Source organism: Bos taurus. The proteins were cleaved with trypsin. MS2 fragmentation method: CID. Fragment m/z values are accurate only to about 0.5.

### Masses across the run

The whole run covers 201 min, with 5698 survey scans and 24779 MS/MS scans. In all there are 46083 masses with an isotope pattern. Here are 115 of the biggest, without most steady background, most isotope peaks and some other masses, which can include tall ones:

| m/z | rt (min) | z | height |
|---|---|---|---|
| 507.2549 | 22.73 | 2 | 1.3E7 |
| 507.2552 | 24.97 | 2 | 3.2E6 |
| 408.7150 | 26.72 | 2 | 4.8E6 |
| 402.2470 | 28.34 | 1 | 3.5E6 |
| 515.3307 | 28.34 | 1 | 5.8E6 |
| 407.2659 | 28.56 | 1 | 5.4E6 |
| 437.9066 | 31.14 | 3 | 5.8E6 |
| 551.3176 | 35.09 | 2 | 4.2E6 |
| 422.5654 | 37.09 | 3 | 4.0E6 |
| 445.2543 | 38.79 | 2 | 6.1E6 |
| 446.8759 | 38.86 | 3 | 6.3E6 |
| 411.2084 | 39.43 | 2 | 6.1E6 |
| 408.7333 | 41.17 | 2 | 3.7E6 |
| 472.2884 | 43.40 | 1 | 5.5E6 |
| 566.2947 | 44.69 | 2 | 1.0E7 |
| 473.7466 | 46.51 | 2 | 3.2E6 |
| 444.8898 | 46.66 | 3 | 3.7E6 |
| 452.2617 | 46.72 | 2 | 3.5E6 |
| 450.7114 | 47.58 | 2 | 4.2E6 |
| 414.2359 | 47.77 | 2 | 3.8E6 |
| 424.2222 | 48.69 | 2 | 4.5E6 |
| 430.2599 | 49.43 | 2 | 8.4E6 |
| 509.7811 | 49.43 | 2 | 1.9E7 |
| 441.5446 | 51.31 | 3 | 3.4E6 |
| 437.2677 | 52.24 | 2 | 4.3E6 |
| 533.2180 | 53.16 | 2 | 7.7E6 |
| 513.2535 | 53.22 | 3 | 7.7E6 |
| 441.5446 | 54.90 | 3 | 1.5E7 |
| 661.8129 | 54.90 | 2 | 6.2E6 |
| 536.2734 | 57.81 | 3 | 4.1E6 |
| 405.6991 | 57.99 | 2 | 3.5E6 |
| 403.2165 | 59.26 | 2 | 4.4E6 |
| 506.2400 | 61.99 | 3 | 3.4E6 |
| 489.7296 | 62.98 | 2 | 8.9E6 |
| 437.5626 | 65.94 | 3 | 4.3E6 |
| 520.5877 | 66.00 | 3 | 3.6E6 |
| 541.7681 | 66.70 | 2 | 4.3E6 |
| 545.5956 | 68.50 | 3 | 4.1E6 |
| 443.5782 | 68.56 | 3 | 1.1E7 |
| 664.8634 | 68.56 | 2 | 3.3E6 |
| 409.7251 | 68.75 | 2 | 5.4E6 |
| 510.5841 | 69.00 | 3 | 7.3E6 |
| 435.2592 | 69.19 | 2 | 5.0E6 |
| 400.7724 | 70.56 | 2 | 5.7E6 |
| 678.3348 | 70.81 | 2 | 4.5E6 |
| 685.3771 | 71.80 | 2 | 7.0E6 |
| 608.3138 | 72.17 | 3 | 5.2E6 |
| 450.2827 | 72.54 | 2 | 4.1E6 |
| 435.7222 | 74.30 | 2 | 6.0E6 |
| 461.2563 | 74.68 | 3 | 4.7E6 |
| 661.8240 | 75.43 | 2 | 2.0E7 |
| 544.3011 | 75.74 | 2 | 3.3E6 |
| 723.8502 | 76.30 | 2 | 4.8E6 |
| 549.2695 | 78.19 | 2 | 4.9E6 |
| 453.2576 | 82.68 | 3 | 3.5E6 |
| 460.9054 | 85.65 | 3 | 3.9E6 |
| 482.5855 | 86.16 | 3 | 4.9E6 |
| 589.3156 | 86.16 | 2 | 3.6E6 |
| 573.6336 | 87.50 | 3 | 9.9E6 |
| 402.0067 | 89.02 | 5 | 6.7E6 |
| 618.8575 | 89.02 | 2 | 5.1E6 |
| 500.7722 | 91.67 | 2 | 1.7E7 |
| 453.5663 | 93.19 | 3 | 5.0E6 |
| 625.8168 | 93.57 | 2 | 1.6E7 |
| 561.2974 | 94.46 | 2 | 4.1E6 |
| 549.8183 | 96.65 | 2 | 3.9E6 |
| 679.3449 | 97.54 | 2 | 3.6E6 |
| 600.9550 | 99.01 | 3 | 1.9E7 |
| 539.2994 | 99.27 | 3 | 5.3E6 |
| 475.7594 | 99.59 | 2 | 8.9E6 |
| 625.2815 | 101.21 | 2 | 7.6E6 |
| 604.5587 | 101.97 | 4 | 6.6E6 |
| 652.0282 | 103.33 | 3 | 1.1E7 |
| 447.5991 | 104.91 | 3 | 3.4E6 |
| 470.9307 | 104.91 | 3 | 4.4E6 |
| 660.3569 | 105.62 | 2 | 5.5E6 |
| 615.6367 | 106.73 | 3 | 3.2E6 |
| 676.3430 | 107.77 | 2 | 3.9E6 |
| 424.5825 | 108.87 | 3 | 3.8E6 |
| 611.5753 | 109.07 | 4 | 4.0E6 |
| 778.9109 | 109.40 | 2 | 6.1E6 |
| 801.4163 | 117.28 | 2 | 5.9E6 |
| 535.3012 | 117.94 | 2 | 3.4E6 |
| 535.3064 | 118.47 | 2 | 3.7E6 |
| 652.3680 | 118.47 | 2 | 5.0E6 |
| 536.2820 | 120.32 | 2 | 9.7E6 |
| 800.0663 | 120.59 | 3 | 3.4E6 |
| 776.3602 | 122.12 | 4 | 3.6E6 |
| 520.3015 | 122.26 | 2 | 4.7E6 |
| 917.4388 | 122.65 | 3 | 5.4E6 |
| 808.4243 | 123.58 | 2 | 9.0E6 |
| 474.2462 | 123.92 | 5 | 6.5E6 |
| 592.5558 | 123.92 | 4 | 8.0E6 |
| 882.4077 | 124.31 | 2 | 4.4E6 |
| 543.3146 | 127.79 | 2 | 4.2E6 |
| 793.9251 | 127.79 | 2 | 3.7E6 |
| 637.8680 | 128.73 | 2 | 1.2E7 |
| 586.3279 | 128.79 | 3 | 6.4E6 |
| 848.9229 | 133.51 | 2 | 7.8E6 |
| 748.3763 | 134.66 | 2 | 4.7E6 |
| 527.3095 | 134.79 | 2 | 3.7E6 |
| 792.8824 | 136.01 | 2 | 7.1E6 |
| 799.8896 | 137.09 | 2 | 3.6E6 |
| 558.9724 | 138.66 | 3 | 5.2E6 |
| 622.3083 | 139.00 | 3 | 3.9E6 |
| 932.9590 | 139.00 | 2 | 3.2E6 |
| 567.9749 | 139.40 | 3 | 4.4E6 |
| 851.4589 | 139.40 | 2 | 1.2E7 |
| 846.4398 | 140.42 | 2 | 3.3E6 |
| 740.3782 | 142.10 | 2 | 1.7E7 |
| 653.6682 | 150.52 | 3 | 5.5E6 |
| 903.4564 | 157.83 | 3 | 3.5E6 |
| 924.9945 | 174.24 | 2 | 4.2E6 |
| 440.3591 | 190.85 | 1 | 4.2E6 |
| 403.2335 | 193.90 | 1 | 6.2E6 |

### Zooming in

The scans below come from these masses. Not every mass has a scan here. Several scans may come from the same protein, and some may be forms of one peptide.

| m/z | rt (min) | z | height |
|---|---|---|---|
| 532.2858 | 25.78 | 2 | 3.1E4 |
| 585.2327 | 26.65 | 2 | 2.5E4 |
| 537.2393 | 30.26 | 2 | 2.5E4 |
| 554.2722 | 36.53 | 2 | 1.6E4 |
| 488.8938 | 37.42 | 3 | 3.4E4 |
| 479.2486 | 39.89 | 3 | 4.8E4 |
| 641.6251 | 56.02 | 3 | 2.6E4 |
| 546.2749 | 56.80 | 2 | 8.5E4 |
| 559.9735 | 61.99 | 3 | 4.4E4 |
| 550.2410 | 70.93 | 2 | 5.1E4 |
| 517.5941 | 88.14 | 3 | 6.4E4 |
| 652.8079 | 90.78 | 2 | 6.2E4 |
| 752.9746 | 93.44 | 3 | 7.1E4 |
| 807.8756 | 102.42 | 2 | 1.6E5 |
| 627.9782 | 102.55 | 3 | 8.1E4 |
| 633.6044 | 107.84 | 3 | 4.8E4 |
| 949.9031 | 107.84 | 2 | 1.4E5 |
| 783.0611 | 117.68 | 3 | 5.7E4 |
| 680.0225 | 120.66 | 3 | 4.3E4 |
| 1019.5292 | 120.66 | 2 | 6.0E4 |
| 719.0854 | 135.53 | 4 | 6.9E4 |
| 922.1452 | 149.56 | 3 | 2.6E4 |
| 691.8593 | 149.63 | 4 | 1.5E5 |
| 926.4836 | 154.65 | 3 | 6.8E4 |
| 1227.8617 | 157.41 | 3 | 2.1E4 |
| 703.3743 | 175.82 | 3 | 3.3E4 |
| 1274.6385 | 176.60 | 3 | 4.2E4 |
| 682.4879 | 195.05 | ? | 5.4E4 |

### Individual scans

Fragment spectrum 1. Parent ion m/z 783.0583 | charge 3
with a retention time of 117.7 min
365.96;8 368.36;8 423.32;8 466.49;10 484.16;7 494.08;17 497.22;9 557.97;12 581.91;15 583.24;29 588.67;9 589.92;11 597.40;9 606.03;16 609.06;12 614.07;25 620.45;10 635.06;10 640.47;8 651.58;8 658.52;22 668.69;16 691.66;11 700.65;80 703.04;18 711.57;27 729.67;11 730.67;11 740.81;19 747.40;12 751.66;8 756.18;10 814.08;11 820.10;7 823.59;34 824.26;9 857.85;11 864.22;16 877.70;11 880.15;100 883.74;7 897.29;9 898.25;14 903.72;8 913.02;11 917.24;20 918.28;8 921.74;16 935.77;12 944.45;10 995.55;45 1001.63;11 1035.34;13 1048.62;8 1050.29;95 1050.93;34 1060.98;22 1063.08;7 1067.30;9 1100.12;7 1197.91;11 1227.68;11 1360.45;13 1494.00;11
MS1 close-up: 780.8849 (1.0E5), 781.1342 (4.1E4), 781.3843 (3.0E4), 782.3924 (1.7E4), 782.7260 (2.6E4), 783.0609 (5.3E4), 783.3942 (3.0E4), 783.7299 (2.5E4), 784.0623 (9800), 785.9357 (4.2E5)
Peak identities:
* 897.29 = y8
* 609.06 = y10++ +RY
* 658.52 = y11++ +V
* 823.59 = y15++
* 1001.63 = y18++ +GWL
* 1050.29 = y19++ +P
* 700.65 = y19+++
* 729.67 = y20+++ +S
* 944.45 = b9
* 880.15 = y16++ or b16++
Assignment: C[Carbamidomethyl]SPGWLADGSVRYPIVTPSQR picked at isotope +1 (fairly confident)
Protein: a variant or close relative of Brevican core protein (BCAN, Q28062)

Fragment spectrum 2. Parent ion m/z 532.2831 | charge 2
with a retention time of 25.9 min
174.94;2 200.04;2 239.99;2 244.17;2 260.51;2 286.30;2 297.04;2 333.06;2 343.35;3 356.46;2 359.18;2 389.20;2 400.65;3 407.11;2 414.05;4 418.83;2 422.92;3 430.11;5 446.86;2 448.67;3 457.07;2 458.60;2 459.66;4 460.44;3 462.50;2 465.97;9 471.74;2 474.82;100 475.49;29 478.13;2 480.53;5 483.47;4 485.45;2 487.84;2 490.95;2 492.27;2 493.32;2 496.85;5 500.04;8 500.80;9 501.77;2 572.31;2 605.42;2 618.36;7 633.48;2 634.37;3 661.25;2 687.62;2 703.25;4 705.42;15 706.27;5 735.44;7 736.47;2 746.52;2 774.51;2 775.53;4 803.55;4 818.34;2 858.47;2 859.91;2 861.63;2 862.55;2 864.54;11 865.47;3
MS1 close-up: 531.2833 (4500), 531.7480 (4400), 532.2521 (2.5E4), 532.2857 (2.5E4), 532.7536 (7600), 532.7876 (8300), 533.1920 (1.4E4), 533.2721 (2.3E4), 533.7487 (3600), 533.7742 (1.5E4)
Peak identities: nothing assigned
Assignment: unknown

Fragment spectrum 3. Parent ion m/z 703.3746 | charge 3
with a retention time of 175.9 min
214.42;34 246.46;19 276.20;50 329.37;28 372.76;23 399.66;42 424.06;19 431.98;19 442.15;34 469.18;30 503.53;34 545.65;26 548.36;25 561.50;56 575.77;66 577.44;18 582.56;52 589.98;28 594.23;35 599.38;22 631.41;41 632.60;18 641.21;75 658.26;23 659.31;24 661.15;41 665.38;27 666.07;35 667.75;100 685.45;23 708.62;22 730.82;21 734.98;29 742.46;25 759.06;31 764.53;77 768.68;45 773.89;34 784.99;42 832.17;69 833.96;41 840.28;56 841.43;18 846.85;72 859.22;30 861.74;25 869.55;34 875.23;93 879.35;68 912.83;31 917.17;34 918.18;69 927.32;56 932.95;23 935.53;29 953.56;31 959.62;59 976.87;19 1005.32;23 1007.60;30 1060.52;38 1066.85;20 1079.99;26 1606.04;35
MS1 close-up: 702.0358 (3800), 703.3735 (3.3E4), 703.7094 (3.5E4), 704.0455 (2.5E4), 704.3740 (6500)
Peak identities:
* 276.20 = y2 +TR
* 658.26 = y6
* 959.62 = y9 +DAD
* 594.23 = y11++ +QV
* 708.62 = b6
* 575.77 = b10++
* 917.17 = b17++
* 659.31 = b12-H2O++
* 832.17 = y15++ or b15++
Assignment: GFIQVYVDQVDADIVAVTR (fairly confident)
Protein: Glycogen debranching enzyme (AGL, A0AAA9SJD1)

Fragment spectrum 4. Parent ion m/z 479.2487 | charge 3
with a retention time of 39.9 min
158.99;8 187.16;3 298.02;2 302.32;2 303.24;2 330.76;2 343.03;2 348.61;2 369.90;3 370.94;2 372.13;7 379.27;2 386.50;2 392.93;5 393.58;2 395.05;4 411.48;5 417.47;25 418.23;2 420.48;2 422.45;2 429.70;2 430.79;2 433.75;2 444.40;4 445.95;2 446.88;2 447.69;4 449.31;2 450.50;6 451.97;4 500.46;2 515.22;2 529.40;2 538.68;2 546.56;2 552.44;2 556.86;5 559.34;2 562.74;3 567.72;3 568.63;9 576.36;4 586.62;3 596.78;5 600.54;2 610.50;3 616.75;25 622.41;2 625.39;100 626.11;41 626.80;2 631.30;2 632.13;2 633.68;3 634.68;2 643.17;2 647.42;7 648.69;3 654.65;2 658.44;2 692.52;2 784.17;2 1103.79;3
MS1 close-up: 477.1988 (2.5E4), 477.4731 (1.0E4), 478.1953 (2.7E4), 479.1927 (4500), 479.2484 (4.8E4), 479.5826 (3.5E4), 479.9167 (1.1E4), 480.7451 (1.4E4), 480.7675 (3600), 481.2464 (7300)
Peak identities:
* 576.36 = y6
* 647.42 = y7 +A
* 392.93 = y8++ +H
* 568.63 = y11++ +HTL
* 596.78 = y12++ +G
* 625.39 = y13++ +G
* 417.47 = y13+++
* 187.16 = b2 +SV
* 158.99 = a2
* 616.75 = y13-H2O++ or y13-NH3++
Assignment: SVGGHTLHAGSEGVK (confident)
Protein: Caskin-1 (CASKIN1, F1MB71)

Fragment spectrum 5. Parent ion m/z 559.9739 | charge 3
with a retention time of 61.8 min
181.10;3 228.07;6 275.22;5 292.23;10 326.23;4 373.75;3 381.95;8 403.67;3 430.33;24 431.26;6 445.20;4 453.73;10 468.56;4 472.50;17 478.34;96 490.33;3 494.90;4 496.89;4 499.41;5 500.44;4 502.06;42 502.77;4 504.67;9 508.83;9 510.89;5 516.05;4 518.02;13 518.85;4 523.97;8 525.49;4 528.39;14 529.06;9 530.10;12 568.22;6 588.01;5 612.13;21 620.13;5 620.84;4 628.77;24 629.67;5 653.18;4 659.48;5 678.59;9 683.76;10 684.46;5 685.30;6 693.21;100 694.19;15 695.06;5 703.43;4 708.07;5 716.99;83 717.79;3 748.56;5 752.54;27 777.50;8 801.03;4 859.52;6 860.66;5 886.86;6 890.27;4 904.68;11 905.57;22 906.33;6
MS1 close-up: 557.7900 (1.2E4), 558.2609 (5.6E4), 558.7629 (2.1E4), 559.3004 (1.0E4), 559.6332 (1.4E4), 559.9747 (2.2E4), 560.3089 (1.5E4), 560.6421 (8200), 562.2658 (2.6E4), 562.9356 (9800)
Peak identities: nothing assigned
Assignment: not identified

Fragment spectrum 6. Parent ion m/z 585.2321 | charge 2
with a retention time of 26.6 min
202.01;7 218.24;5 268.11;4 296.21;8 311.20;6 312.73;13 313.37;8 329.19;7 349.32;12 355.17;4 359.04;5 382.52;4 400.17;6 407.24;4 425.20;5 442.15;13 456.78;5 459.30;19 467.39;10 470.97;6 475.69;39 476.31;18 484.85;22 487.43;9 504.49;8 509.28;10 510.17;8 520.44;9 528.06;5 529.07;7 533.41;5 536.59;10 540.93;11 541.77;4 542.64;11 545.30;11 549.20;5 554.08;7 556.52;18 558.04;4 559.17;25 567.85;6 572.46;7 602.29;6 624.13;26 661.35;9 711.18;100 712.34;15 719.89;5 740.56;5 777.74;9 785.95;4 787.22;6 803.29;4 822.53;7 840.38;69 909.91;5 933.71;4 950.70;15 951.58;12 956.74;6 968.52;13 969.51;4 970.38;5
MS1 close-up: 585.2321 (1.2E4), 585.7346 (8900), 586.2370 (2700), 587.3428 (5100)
Peak identities:
* 218.24 = y2 +AK
* 349.32 = y3 +M
* 509.28 = y4 +C[Carbamidomethyl]
* 312.73 = y5++ +D
* 711.18 = y6 +S
* 840.38 = y7 +E
* 968.52 = y8 +Q
* 484.85 = y8++
* 202.01 = b2 +SN
* 459.30 = b4 +QE
* 661.35 = b6 +SD
* 475.69 = y8-H2O++
* 442.15 = b4-NH3
* 803.29 = b7-H2O
* 712.34 = y6 iso1
* 969.51 = y8 iso1
Assignment: SNQESDC[Carbamidomethyl]MAK (confident)
Protein: Glycerol-3-phosphate phosphatase (PGP, Q2T9S4)

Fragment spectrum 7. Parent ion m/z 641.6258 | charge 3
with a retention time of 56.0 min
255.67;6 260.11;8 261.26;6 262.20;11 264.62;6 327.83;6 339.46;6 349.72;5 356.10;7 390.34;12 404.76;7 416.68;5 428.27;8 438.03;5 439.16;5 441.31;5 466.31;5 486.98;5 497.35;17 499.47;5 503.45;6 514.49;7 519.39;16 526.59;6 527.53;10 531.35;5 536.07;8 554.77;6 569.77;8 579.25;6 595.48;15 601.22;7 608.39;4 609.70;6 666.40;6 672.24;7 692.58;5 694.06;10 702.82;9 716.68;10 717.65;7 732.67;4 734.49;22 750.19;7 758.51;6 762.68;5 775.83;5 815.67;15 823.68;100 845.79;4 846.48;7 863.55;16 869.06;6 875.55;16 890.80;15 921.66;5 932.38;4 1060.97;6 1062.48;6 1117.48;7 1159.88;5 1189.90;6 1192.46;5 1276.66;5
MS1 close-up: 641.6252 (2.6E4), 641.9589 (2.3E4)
Peak identities:
* 262.20 = y2 +SR
* 390.34 = y3 +Q
* 519.39 = y4 +E
* 734.49 = y6 +NT
* 863.55 = y7 +E
* 260.11 = b2 +MK
* 428.27 = b4 +PA
* 466.31 = b9++
* 595.48 = b11++ +EE
* 702.82 = b13++ +NT
* 846.48 = y7-NH3
* 823.68 = y15-H2O++
* 694.06 = b13-H2O++
Assignment: MKPAMETAAEENTEQSR (confident)
Protein: Glycoprotein M6B (GPM6B, A0A3Q1MJ56)

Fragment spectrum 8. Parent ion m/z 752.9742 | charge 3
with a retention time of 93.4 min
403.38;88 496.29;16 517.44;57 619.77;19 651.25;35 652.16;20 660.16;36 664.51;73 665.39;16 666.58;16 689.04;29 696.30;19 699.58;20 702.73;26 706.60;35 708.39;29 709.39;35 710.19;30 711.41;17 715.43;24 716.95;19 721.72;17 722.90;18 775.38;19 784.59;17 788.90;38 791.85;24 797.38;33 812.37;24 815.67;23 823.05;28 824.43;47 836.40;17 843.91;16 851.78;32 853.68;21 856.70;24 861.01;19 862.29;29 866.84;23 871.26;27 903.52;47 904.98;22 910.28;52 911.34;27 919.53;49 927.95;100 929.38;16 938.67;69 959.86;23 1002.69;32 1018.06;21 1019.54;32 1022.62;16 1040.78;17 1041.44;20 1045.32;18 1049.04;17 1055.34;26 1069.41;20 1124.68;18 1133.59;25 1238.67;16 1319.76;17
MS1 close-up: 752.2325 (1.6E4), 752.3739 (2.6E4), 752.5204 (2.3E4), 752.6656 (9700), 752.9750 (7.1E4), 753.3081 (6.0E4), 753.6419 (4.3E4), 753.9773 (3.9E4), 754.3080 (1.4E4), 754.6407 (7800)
Peak identities:
* 403.38 = y3 +PMR
* 517.44 = y4 +N
* 664.51 = y5 +F
* 824.43 = y6 +C[Carbamidomethyl]
* 938.67 = y7 +N
* 1124.68 = y9 +GE
* 1238.67 = y10 +N
* 619.77 = y10++
* 866.84 = y14++
* 1019.54 = b8
* 1133.59 = b9 +N
* 1319.76 = b11 +GE
* 660.16 = b11++
* 797.38 = b13++ +NC[Carbamidomethyl]
* 871.26 = b14++ +F
* 927.95 = b15++ +N
* 708.39 = b12-H2O++
* 665.39 = y5 iso1
Assignment: LDC[Carbamidomethyl]HVC[Carbamidomethyl]AYNGENC[Carbamidomethyl]FNPMR (confident)
Protein: Ly-6/neurotoxin-like protein 1 (LYNX1, Q1RMQ4)

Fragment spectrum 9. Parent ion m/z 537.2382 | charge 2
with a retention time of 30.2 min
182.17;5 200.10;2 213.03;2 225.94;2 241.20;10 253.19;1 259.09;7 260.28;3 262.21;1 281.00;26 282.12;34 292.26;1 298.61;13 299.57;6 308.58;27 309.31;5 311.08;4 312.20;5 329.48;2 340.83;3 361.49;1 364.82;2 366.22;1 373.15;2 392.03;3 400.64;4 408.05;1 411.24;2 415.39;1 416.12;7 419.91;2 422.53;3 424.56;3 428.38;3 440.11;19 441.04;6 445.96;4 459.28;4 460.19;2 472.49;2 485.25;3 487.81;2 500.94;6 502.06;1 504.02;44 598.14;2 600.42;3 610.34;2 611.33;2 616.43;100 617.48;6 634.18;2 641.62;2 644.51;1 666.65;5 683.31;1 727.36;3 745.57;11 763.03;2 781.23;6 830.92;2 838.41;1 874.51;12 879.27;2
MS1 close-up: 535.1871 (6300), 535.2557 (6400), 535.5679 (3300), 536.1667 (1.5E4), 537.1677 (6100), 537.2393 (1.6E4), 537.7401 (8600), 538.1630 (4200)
Peak identities:
* 616.43 = y5
* 308.58 = y5++
* 745.57 = y6 +E
* 874.51 = y7 +E
* 727.36 = y6-H2O
* 182.17 = b2-H2O
* 312.20 = b3-NH3
* 440.11 = b4-H2O
* 441.04 = b4-H2O iso1
* 617.48 = y5 iso1
Assignment: QAEEPPC[Carbamidomethyl]SR (confident)
Protein: LanC-like protein 2 (LANCL2, A0AAF6DMH4)

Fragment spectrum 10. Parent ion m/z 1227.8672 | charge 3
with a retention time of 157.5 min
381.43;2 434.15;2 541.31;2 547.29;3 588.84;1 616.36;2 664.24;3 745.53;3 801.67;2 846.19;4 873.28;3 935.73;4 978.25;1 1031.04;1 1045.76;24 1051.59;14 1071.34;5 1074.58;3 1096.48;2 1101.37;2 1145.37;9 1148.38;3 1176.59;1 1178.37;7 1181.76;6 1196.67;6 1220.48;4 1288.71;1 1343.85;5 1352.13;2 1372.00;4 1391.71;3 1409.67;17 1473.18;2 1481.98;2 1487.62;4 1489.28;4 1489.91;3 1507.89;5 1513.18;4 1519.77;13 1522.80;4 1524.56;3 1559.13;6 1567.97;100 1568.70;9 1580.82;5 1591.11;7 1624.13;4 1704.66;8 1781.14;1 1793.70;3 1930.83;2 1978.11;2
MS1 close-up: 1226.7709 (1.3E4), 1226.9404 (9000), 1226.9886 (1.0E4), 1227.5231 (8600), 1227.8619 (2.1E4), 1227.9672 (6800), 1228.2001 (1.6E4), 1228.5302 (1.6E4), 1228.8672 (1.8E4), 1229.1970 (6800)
Peak identities:
* 541.31 = y4
* 873.28 = y7 +FQG
* 1793.70 = y15
* 1930.83 = y16 +H
* 1567.97 = y28++
* 1045.76 = y28+++
* 1624.13 = y29++ +L
* 434.15 = b3 +C[Carbamidomethyl]LC[Carbamidomethyl]
* 547.29 = b4 +L
* 1580.82 = b14
Assignment: C[Carbamidomethyl]LC[Carbamidomethyl]LPGYGGDLC[Carbamidomethyl]DVGLHFC[Carbamidomethyl]SPGWDAFQGAC[Carbamidomethyl]YK picked at isotope +1 (leaning); else C[Carbamidomethyl]LC[Carbamidomethyl]LPGYGGDLC[Carbamidomethyl]DVGLHFC[Carbamidomethyl]SPGWDAFQ[Deamidated]GAC[Carbamidomethyl]YK (doubtful)
Protein: Brevican core protein (BCAN, Q28062)

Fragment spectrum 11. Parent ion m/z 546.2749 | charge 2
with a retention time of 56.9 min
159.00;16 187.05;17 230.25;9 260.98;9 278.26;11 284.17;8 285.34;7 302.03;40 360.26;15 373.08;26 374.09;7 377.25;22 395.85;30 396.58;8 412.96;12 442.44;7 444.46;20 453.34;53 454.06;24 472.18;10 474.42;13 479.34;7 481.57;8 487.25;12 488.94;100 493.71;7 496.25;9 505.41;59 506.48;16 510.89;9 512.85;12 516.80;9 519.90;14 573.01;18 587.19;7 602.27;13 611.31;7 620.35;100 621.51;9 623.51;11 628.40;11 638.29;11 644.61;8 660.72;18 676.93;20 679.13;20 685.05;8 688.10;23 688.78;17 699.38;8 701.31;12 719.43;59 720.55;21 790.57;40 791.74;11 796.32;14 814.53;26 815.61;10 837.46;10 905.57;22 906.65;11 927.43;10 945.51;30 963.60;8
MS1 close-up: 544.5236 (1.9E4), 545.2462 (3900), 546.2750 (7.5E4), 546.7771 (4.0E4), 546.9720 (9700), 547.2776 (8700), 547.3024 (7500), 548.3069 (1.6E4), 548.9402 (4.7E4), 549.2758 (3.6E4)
Peak identities:
* 278.26 = y2 +MK
* 377.25 = y3 +V
* 505.41 = y4 +K
* 620.35 = y5 +D
* 719.43 = y6 +V
* 790.57 = y7 +A
* 395.85 = y7++
* 905.57 = y8 +D
* 453.34 = y8++
* 488.94 = y9++ +A
* 187.05 = b2 +DA
* 302.03 = b3 +D
* 373.08 = b4 +A
* 472.18 = b5 +V
* 587.19 = b6 +D
* 814.53 = b8 +KV
* 945.51 = b9 +M
* 487.25 = y4-H2O
* 284.17 = b3-H2O
* 796.32 = b8-H2O
* 927.43 = b9-H2O
* 159.00 = a2
* 360.26 = y3-NH3 or y6++
* 374.09 = b4 iso1
* 506.48 = y4 iso1
* 621.51 = y5 iso1
* 720.55 = y6 iso1
* 791.74 = y7 iso1
* 815.61 = b8 iso1
* 906.65 = y8 iso1
Assignment: DADAVDKVMK (confident)
Protein: Protein S100-A1 (S100A1, P02639)

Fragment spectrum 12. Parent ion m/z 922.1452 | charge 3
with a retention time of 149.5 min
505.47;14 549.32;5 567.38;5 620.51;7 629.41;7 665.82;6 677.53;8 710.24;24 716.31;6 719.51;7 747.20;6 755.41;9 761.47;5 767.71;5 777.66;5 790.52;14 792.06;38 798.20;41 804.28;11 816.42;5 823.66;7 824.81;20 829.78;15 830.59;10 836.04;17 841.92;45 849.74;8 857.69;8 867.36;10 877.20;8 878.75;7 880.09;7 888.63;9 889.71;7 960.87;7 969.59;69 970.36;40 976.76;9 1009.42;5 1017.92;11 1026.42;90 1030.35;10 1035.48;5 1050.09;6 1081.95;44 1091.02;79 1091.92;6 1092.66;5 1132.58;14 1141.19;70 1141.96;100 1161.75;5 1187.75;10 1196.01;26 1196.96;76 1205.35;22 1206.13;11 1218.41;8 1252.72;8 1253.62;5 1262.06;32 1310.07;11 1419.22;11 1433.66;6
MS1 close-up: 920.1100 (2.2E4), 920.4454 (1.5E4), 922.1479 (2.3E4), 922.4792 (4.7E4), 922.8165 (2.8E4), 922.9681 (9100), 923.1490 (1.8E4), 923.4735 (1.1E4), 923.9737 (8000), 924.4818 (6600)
Compared with scan 11, this peptide measures about 1672.88 Da heavier. Recurring here: scan 11's y4, y5, y6 and y7.
Peak identities:
* 505.47 = y4
* 620.51 = y5 +D
* 719.51 = y6 +V
* 790.52 = y7 +A
* 976.76 = y9 +AD
* 710.24 = y13++
* 767.71 = y14++ +D
* 969.59 = y18++
* 1026.42 = y19++ +L
* 1091.02 = y20++ +E
* 1141.19 = y21++ +T
* 1205.35 = y22++ +Q
* 1262.06 = y23++ +L
* 841.92 = y23+++
* 829.78 = b23+++
* 1252.72 = y23-H2O++
* 567.38 = b5-H2O
* 888.63 = y16-H2O++ or y8-NH3
Assignment: ELLQTELSGFLDAQKDADAVDKVMK (confident)
Protein: Protein S100-A1 (S100A1, P02639)

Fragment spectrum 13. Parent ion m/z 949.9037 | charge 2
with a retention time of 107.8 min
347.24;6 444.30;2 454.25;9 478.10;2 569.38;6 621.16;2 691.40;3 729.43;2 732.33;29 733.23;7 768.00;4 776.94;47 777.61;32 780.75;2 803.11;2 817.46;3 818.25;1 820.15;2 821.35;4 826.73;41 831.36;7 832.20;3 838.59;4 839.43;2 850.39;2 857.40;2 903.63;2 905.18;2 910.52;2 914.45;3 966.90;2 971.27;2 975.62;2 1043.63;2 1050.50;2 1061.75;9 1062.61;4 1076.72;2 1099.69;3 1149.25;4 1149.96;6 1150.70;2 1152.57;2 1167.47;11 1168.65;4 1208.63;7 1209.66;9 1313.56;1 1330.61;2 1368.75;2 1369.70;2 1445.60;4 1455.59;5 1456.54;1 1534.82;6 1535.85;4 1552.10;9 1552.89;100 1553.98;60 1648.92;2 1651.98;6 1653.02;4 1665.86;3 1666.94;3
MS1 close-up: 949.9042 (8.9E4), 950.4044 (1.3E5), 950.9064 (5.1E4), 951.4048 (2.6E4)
Peak identities:
* 454.25 = y4
* 569.38 = y5 +D
* 732.33 = y6 +Y
* 831.36 = y7 +V
* 1061.75 = y9 +ET
* 1208.63 = y10 +F
* 1368.75 = y11 +C[Carbamidomethyl]
* 1455.59 = y12 +S
* 1552.89 = y13 +P
* 776.94 = y13++
* 1651.98 = y14 +V
* 826.73 = y14++
* 347.24 = b3 +SC[Carbamidomethyl]V
* 691.40 = b6 +PSC[Carbamidomethyl]
* 838.59 = b7 +F
* 1167.47 = b10 +ETV
* 1330.61 = b11 +Y
* 1445.60 = b12 +D
* 1665.86 = b14 +GY
* 914.45 = y8-H2O
* 1534.82 = y13-H2O
* 768.00 = y13-H2O++
* 817.46 = y14-H2O++
* 821.35 = b7-NH3
* 1050.50 = b9-H2O
* 733.23 = y6 iso1
* 832.20 = y7 iso1
* 839.43 = b7 iso1
* 1062.61 = y9 iso1
* 1168.65 = b10 iso1
* 1369.70 = y11 iso1
* 1456.54 = y12 iso1
* 1553.98 = y13 iso1
* 1653.02 = y14 iso1
* 1666.94 = b14 iso1
Assignment: SC[Carbamidomethyl]VPSC[Carbamidomethyl]FETVYDGYSK (confident)
Protein: Ly-6/neurotoxin-like protein 1 (LYNX1, Q1RMQ4)

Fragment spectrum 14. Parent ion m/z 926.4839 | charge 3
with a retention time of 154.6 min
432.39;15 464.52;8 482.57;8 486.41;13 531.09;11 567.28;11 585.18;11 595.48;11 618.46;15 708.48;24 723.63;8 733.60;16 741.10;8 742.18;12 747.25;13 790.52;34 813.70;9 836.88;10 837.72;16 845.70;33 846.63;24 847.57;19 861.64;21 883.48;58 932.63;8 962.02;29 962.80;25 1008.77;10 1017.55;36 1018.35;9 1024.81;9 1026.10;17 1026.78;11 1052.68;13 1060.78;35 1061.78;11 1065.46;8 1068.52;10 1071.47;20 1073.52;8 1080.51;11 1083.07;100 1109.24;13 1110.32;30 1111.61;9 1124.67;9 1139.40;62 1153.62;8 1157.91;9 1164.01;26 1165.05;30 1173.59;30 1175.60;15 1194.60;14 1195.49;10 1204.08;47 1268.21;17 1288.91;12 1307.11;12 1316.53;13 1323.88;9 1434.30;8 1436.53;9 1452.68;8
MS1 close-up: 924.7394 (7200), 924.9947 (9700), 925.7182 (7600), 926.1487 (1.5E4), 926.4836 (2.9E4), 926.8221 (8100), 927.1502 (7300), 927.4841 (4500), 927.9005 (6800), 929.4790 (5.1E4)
Peak identities:
* 432.39 = y4
* 618.46 = y6 +AD
* 733.60 = y7 +D
* 861.64 = y8 +K
* 1060.78 = y10 +AQ
* 531.09 = y10++
* 1175.60 = y11 +D
* 1288.91 = y12 +L
* 747.25 = y14++ +GF
* 790.52 = y15++ +S
* 962.02 = y18++ +TEL
* 1026.78 = y19++ +Q[Deamidated]
* 1083.07 = y20++ +L
* 1139.40 = y21++ +L
* 1204.08 = y22++ +E
* 1268.21 = y23++ +K
* 595.48 = b5-H2O
* 837.72 = b7-H2O
* 1165.05 = b21-H2O++
* 1061.78 = y10 iso1
Assignment: ELKELLQ[Deamidated]TELSGFLDAQKDADAVDK (fairly confident)
Protein: Protein S100-A1 (S100A1, P02639)

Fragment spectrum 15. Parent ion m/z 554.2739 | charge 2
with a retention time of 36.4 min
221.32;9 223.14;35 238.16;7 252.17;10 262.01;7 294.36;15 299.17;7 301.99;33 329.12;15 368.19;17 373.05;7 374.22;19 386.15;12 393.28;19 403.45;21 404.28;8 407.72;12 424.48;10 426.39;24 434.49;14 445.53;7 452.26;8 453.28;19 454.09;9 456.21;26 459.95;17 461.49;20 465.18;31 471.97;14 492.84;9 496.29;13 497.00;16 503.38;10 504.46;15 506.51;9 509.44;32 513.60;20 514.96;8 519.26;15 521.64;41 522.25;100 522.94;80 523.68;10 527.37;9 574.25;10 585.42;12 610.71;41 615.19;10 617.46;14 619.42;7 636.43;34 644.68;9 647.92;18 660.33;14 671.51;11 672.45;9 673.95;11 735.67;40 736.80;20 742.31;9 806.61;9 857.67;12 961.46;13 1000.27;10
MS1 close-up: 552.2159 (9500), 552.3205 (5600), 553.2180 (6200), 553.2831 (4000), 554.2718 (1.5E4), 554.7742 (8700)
Against scan 11, the neutral mass is about 16.00 Da heavier. Shared peaks include scan 11's b3 and b4. Shifted by that mass: that scan's b9 to 961.46, y2 to 294.36, y3 to 393.28, y4 to 521.64, y5 to 636.43.
Peak identities:
* 294.36 = y2 +M[Oxidation]K
* 393.28 = y3 +V
* 521.64 = y4 +K
* 636.43 = y5 +D
* 735.67 = y6 +V
* 806.61 = y7 +A
* 461.49 = y8++ +D
* 497.00 = y9++ +A
* 301.99 = b3 +DAD
* 373.05 = b4 +A
* 961.46 = b9
* 503.38 = y4-H2O
* 504.46 = y4-NH3
* 619.42 = y5-NH3
* 736.80 = y6 iso1
Assignment: DADAVDKVM[Oxidation]K (confident)
Protein: Protein S100-A1 (S100A1, P02639)

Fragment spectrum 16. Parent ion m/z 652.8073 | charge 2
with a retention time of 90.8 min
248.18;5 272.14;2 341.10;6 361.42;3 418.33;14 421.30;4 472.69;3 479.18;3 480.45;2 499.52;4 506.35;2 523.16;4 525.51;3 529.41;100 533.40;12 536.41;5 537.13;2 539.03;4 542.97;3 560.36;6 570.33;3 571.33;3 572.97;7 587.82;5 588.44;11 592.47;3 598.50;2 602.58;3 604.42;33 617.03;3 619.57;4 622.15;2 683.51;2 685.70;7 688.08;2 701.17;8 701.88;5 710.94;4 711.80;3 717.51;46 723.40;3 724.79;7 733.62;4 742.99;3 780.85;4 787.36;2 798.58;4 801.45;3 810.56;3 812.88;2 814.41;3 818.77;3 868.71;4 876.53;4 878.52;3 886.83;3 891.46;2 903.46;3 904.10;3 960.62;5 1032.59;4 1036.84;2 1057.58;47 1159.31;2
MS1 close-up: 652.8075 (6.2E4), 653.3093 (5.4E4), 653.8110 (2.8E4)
Peak identities:
* 361.42 = y3 +SVR
* 418.33 = y4 +G
* 533.40 = y5 +D
* 604.42 = y6 +A
* 717.51 = y7 +L
* 960.62 = y9 +GW
* 1057.58 = y10 +P
* 529.41 = y10++
* 248.18 = b2 +C[Carbamidomethyl]S
* 588.44 = b5 +PGW
* 570.33 = b5-H2O
* 560.36 = a5
Assignment: C[Carbamidomethyl]SPGWLADGSVR (confident)
Protein: a variant or close relative of Brevican core protein (BCAN, Q28062)

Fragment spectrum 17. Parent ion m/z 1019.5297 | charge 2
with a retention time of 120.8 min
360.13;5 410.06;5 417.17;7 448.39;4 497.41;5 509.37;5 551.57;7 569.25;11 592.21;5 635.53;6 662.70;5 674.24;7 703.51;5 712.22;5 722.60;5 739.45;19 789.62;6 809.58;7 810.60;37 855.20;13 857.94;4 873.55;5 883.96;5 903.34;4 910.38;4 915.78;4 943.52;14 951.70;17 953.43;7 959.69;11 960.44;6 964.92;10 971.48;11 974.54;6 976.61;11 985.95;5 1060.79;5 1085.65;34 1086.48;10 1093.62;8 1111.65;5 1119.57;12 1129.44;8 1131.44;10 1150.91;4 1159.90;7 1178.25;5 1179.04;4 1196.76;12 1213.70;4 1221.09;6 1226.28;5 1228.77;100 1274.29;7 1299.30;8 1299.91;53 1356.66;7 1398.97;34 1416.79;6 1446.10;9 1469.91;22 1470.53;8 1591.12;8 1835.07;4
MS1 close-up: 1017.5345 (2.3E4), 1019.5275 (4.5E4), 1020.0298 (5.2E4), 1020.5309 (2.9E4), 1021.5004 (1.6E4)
Peak identities:
* 789.62 = y7
* 959.69 = y9 +GL
* 1060.79 = y10 +T
* 1131.44 = y11 +A
* 1228.77 = y12 +P
* 1299.91 = y13 +A
* 1398.97 = y14 +V
* 1469.91 = y15 +A
* 855.20 = y18++ +PAA
* 569.25 = b6
* 739.45 = b8 +AV
* 810.60 = b9 +A
Assignment: AEEPAAAVAPATGLDLGLDTR (confident)
Protein: Amphiphysin (AMPH, A0A3Q1MHL4)

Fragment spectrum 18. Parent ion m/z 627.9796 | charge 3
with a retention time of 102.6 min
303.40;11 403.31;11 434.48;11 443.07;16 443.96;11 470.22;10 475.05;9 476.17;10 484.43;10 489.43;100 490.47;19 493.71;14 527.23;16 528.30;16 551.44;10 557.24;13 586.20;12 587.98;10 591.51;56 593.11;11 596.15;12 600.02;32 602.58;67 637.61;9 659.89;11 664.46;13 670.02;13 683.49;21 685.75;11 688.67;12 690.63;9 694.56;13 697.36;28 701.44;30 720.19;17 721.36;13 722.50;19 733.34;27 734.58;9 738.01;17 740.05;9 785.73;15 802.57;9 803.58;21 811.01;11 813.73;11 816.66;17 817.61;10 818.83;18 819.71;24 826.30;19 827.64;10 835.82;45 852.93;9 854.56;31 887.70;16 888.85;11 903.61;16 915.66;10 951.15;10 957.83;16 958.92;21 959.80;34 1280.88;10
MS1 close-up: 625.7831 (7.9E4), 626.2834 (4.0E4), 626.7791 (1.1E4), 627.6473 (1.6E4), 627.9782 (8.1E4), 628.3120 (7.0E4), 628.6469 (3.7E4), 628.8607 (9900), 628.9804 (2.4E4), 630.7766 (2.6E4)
Peak identities:
* 303.40 = y2 +QR
* 489.43 = y3 +W
* 602.58 = y4 +I
* 701.44 = y5 +V
* 816.66 = y6 +D
* 903.61 = y7 +S
* 803.58 = y13++
* 690.63 = b6
* 819.71 = b7 +E
* 1280.88 = b11
* 854.56 = b14++ +IWQ
* 688.67 = b12-H2O++
* 591.51 = b5 or b10++
* 817.61 = y6 iso1
Assignment: YLKDAVEC[Carbamidomethyl]SDVIWQR (confident)
Protein: LanC-like protein 2 (LANCL2, A0AAF6DMH4)

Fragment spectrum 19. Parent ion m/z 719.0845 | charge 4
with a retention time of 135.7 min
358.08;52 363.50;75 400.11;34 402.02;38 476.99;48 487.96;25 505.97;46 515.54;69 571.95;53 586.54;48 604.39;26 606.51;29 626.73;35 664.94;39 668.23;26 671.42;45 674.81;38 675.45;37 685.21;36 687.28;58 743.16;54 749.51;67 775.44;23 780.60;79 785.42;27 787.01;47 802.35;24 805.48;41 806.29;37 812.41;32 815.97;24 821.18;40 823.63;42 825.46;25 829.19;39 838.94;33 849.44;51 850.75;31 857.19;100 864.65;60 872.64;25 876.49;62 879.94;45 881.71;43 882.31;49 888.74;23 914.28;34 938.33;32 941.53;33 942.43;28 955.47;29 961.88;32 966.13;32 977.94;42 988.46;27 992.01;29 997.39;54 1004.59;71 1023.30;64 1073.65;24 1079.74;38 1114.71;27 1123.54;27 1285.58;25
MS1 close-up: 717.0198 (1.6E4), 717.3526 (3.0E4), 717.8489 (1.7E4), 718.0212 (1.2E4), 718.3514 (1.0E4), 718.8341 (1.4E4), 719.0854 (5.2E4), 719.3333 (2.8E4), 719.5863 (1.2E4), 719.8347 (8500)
Peak identities: nothing assigned
Assignment: unidentified

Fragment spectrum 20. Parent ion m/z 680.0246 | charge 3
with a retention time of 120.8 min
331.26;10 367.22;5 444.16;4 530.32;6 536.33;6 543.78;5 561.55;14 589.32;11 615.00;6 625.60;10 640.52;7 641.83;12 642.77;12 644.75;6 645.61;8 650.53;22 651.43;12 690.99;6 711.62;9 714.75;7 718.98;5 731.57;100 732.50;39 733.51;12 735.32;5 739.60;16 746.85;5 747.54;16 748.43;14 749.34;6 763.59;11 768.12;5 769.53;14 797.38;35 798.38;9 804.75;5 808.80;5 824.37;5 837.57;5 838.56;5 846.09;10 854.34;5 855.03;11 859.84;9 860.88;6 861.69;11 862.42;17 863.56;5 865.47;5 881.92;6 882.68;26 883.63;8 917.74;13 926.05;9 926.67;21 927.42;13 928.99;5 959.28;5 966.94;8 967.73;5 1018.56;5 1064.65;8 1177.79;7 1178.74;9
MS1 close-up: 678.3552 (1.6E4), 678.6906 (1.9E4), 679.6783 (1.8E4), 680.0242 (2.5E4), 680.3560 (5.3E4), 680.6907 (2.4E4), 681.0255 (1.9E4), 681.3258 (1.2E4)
Peak identities:
* 615.00 = y12++
* 650.53 = y13++ +A
* 735.32 = y15++ +AV
* 855.03 = y18++ +PAA
* 625.60 = b14++
* 739.60 = b16++ +DL
* 768.12 = b17++ +G
* 881.92 = b19++ +LD
* 797.38 = y17-H2O++
* 846.09 = y18-H2O++
Assignment: AEEPAAAVAPATGLDLGLDTR (fairly confident)
Protein: Amphiphysin (AMPH, A0A3Q1MHL4)

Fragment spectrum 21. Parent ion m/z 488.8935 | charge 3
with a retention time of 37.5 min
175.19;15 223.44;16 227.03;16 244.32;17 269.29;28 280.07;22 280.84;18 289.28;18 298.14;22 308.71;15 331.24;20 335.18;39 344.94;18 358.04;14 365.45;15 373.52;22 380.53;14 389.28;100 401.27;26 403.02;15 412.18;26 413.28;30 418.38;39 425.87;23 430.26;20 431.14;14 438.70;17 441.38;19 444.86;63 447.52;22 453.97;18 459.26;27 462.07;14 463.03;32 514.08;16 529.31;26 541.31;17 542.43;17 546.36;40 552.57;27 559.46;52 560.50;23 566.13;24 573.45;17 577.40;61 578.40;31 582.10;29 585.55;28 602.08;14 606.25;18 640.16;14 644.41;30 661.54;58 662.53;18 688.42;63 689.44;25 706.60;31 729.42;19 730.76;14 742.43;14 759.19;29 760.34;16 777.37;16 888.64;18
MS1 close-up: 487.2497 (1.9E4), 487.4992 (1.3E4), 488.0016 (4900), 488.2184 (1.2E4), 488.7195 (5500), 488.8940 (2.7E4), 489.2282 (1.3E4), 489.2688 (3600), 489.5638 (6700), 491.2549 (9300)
Peak identities:
* 175.19 = y1 +R
* 335.18 = y2 +C[Carbamidomethyl]
* 577.40 = y4 +NK
* 706.60 = y5 +E
* 777.37 = y6 +A
* 389.28 = y6++
* 453.97 = y7++ +E
* 244.32 = b2 +RS
* 430.26 = b3 +W
* 559.46 = b4 +E
* 688.42 = b5 +E
* 444.86 = b7++ +AE
* 566.13 = b9++ +NK
* 413.28 = b3-NH3
* 541.31 = b4-H2O
* 344.94 = b5++ or y5-H2O++
* 380.53 = b6++ or y6-H2O++
* 560.50 = b4 iso1
* 689.44 = b5 iso1
Assignment: RSWEEAENKC[Carbamidomethyl]R (confident)
Protein: Brevican core protein (BCAN, Q28062)

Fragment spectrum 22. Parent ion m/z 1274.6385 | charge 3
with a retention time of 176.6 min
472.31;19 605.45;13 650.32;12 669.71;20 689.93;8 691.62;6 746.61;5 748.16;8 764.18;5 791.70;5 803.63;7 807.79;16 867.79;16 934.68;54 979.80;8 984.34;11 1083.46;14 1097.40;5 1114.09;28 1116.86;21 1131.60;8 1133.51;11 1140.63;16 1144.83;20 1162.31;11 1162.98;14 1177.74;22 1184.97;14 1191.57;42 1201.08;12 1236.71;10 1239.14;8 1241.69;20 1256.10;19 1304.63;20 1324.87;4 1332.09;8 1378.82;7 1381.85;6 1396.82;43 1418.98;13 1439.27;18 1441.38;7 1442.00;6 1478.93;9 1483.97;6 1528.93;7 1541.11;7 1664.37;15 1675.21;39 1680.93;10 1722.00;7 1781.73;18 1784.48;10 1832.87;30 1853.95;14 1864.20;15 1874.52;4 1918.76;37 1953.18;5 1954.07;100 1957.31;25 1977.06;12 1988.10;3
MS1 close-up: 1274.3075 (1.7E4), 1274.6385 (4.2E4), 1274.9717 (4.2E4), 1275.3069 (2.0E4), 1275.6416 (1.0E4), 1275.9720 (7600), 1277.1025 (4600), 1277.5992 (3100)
Peak identities:
* 472.31 = y4
* 1140.63 = y10
* 1241.69 = y11 +T
* 1442.00 = y13 +VT
* 1528.93 = y14 +S
* 934.68 = y17++ +PEI
* 984.34 = y18++ +V
* 1236.71 = y22++
* 1483.97 = y26++
* 1478.93 = b12
* 1954.07 = b16
* 1675.21 = b29++
* 1324.87 = y12-H2O
* 1332.09 = b23-H2O++
Assignment: ELQQENIISFFEDNFVPEISVTTPSQNEIPEVK picked at isotope +1 (fairly confident)
Protein: Amphiphysin (AMPH, A0A3Q1MHL4)

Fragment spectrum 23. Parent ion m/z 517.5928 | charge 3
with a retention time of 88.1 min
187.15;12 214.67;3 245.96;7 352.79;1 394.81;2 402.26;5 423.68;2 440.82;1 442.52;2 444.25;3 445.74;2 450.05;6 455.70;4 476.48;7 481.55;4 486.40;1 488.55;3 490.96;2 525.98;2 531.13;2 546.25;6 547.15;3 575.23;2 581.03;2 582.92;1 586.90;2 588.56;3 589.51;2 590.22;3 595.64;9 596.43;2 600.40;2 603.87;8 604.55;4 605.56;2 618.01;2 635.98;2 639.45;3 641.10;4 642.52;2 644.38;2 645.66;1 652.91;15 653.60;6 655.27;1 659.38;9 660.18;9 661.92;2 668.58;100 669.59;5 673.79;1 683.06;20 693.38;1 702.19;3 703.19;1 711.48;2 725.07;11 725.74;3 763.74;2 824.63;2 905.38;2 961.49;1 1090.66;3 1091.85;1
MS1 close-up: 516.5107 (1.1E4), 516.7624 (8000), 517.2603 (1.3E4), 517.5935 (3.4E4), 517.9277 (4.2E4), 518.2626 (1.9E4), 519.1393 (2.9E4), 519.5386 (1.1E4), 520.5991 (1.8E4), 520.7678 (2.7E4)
Peak identities:
* 402.26 = y3 +INR
* 531.13 = y4 +E
* 660.18 = y5 +E
* 476.48 = y7++ +YK
* 683.06 = y10++ +WQV
* 187.15 = b2 +AD
* 600.40 = b5 +WQV
Assignment: ADWQVYKEEINR (confident)
Protein: Transcription factor A, mitochondrial (TFAM, Q0II87)

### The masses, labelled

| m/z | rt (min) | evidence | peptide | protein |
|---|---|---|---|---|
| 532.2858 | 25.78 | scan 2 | not assigned | - |
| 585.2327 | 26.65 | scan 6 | SNQESDC[Carbamidomethyl]MAK | PGP |
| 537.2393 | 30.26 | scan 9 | QAEEPPC[Carbamidomethyl]SR | LANCL2 |
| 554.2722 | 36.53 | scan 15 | DADAVDKVM[Oxidation]K | S100A1 |
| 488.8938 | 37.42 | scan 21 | RSWEEAENKC[Carbamidomethyl]R | BCAN |
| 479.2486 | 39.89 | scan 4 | SVGGHTLHAGSEGVK | CASKIN1 |
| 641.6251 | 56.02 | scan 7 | MKPAMETAAEENTEQSR | GPM6B |
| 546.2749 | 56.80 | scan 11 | DADAVDKVMK | S100A1 |
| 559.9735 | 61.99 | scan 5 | not assigned | - |
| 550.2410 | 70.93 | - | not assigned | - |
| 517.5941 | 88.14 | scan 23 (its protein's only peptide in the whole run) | ADWQVYKEEINR | TFAM (rests on one peptide) |
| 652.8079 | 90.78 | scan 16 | C[Carbamidomethyl]SPGWLADGSVR | a variant or close relative of BCAN |
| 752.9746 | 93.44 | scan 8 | LDC[Carbamidomethyl]HVC[Carbamidomethyl]AYNGENC[Carbamidomethyl]FNPMR | LYNX1 |
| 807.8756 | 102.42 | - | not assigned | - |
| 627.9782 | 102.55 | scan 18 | YLKDAVEC[Carbamidomethyl]SDVIWQR | LANCL2 |
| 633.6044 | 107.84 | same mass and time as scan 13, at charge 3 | SC[Carbamidomethyl]VPSC[Carbamidomethyl]FETVYDGYSK | LYNX1 |
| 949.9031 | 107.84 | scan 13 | SC[Carbamidomethyl]VPSC[Carbamidomethyl]FETVYDGYSK | LYNX1 |
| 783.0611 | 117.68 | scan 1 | C[Carbamidomethyl]SPGWLADGSVRYPIVTPSQR picked at isotope +1 | a variant or close relative of BCAN |
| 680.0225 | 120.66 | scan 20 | AEEPAAAVAPATGLDLGLDTR | AMPH |
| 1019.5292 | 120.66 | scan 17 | AEEPAAAVAPATGLDLGLDTR | AMPH |
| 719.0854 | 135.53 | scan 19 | not assigned | - |
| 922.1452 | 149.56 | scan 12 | ELLQTELSGFLDAQKDADAVDKVMK | S100A1 |
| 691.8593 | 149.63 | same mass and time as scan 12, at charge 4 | ELLQTELSGFLDAQKDADAVDKVMK | S100A1 |
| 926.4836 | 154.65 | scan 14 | ELKELLQ[Deamidated]TELSGFLDAQKDADAVDK | S100A1 |
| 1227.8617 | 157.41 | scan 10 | C[Carbamidomethyl]LC[Carbamidomethyl]LPGYGGDLC[Carbamidomethyl]DVGLHFC[Carbamidomethyl]SPGWDAFQGAC[Carbamidomethyl]YK picked at isotope +1 (uncertain) | BCAN |
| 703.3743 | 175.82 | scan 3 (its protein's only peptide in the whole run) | GFIQVYVDQVDADIVAVTR | AGL (rests on one peptide) |
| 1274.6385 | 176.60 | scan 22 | ELQQENIISFFEDNFVPEISVTTPSQNEIPEVK picked at isotope +1 | AMPH |
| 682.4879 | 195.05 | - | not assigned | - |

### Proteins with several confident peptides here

- Scans 1, 10, 16 and 21: 4 peptides of Brevican core protein (BCAN, Q28062) or of its close relatives.
- Scans 8 and 13: 2 peptides of Ly-6/neurotoxin-like protein 1 (LYNX1, Q1RMQ4). These scans cover residues 21-38 and 63-78 of its 116 residues.
- Scans 9 and 18: 2 peptides of LanC-like protein 2 (LANCL2, A0AAF6DMH4). These scans cover residues 38-46 and 338-352 of its 451 residues.
- Scans 11, 12, 14 and 15: 3 peptides of Protein S100-A1 (S100A1, P02639). These scans cover residues 33-60 of its 94 residues.
- Scans 17, 20 and 22: 2 peptides of Amphiphysin (AMPH, A0A3Q1MHL4). These scans cover residues 372-404 and 492-512 of its 742 residues.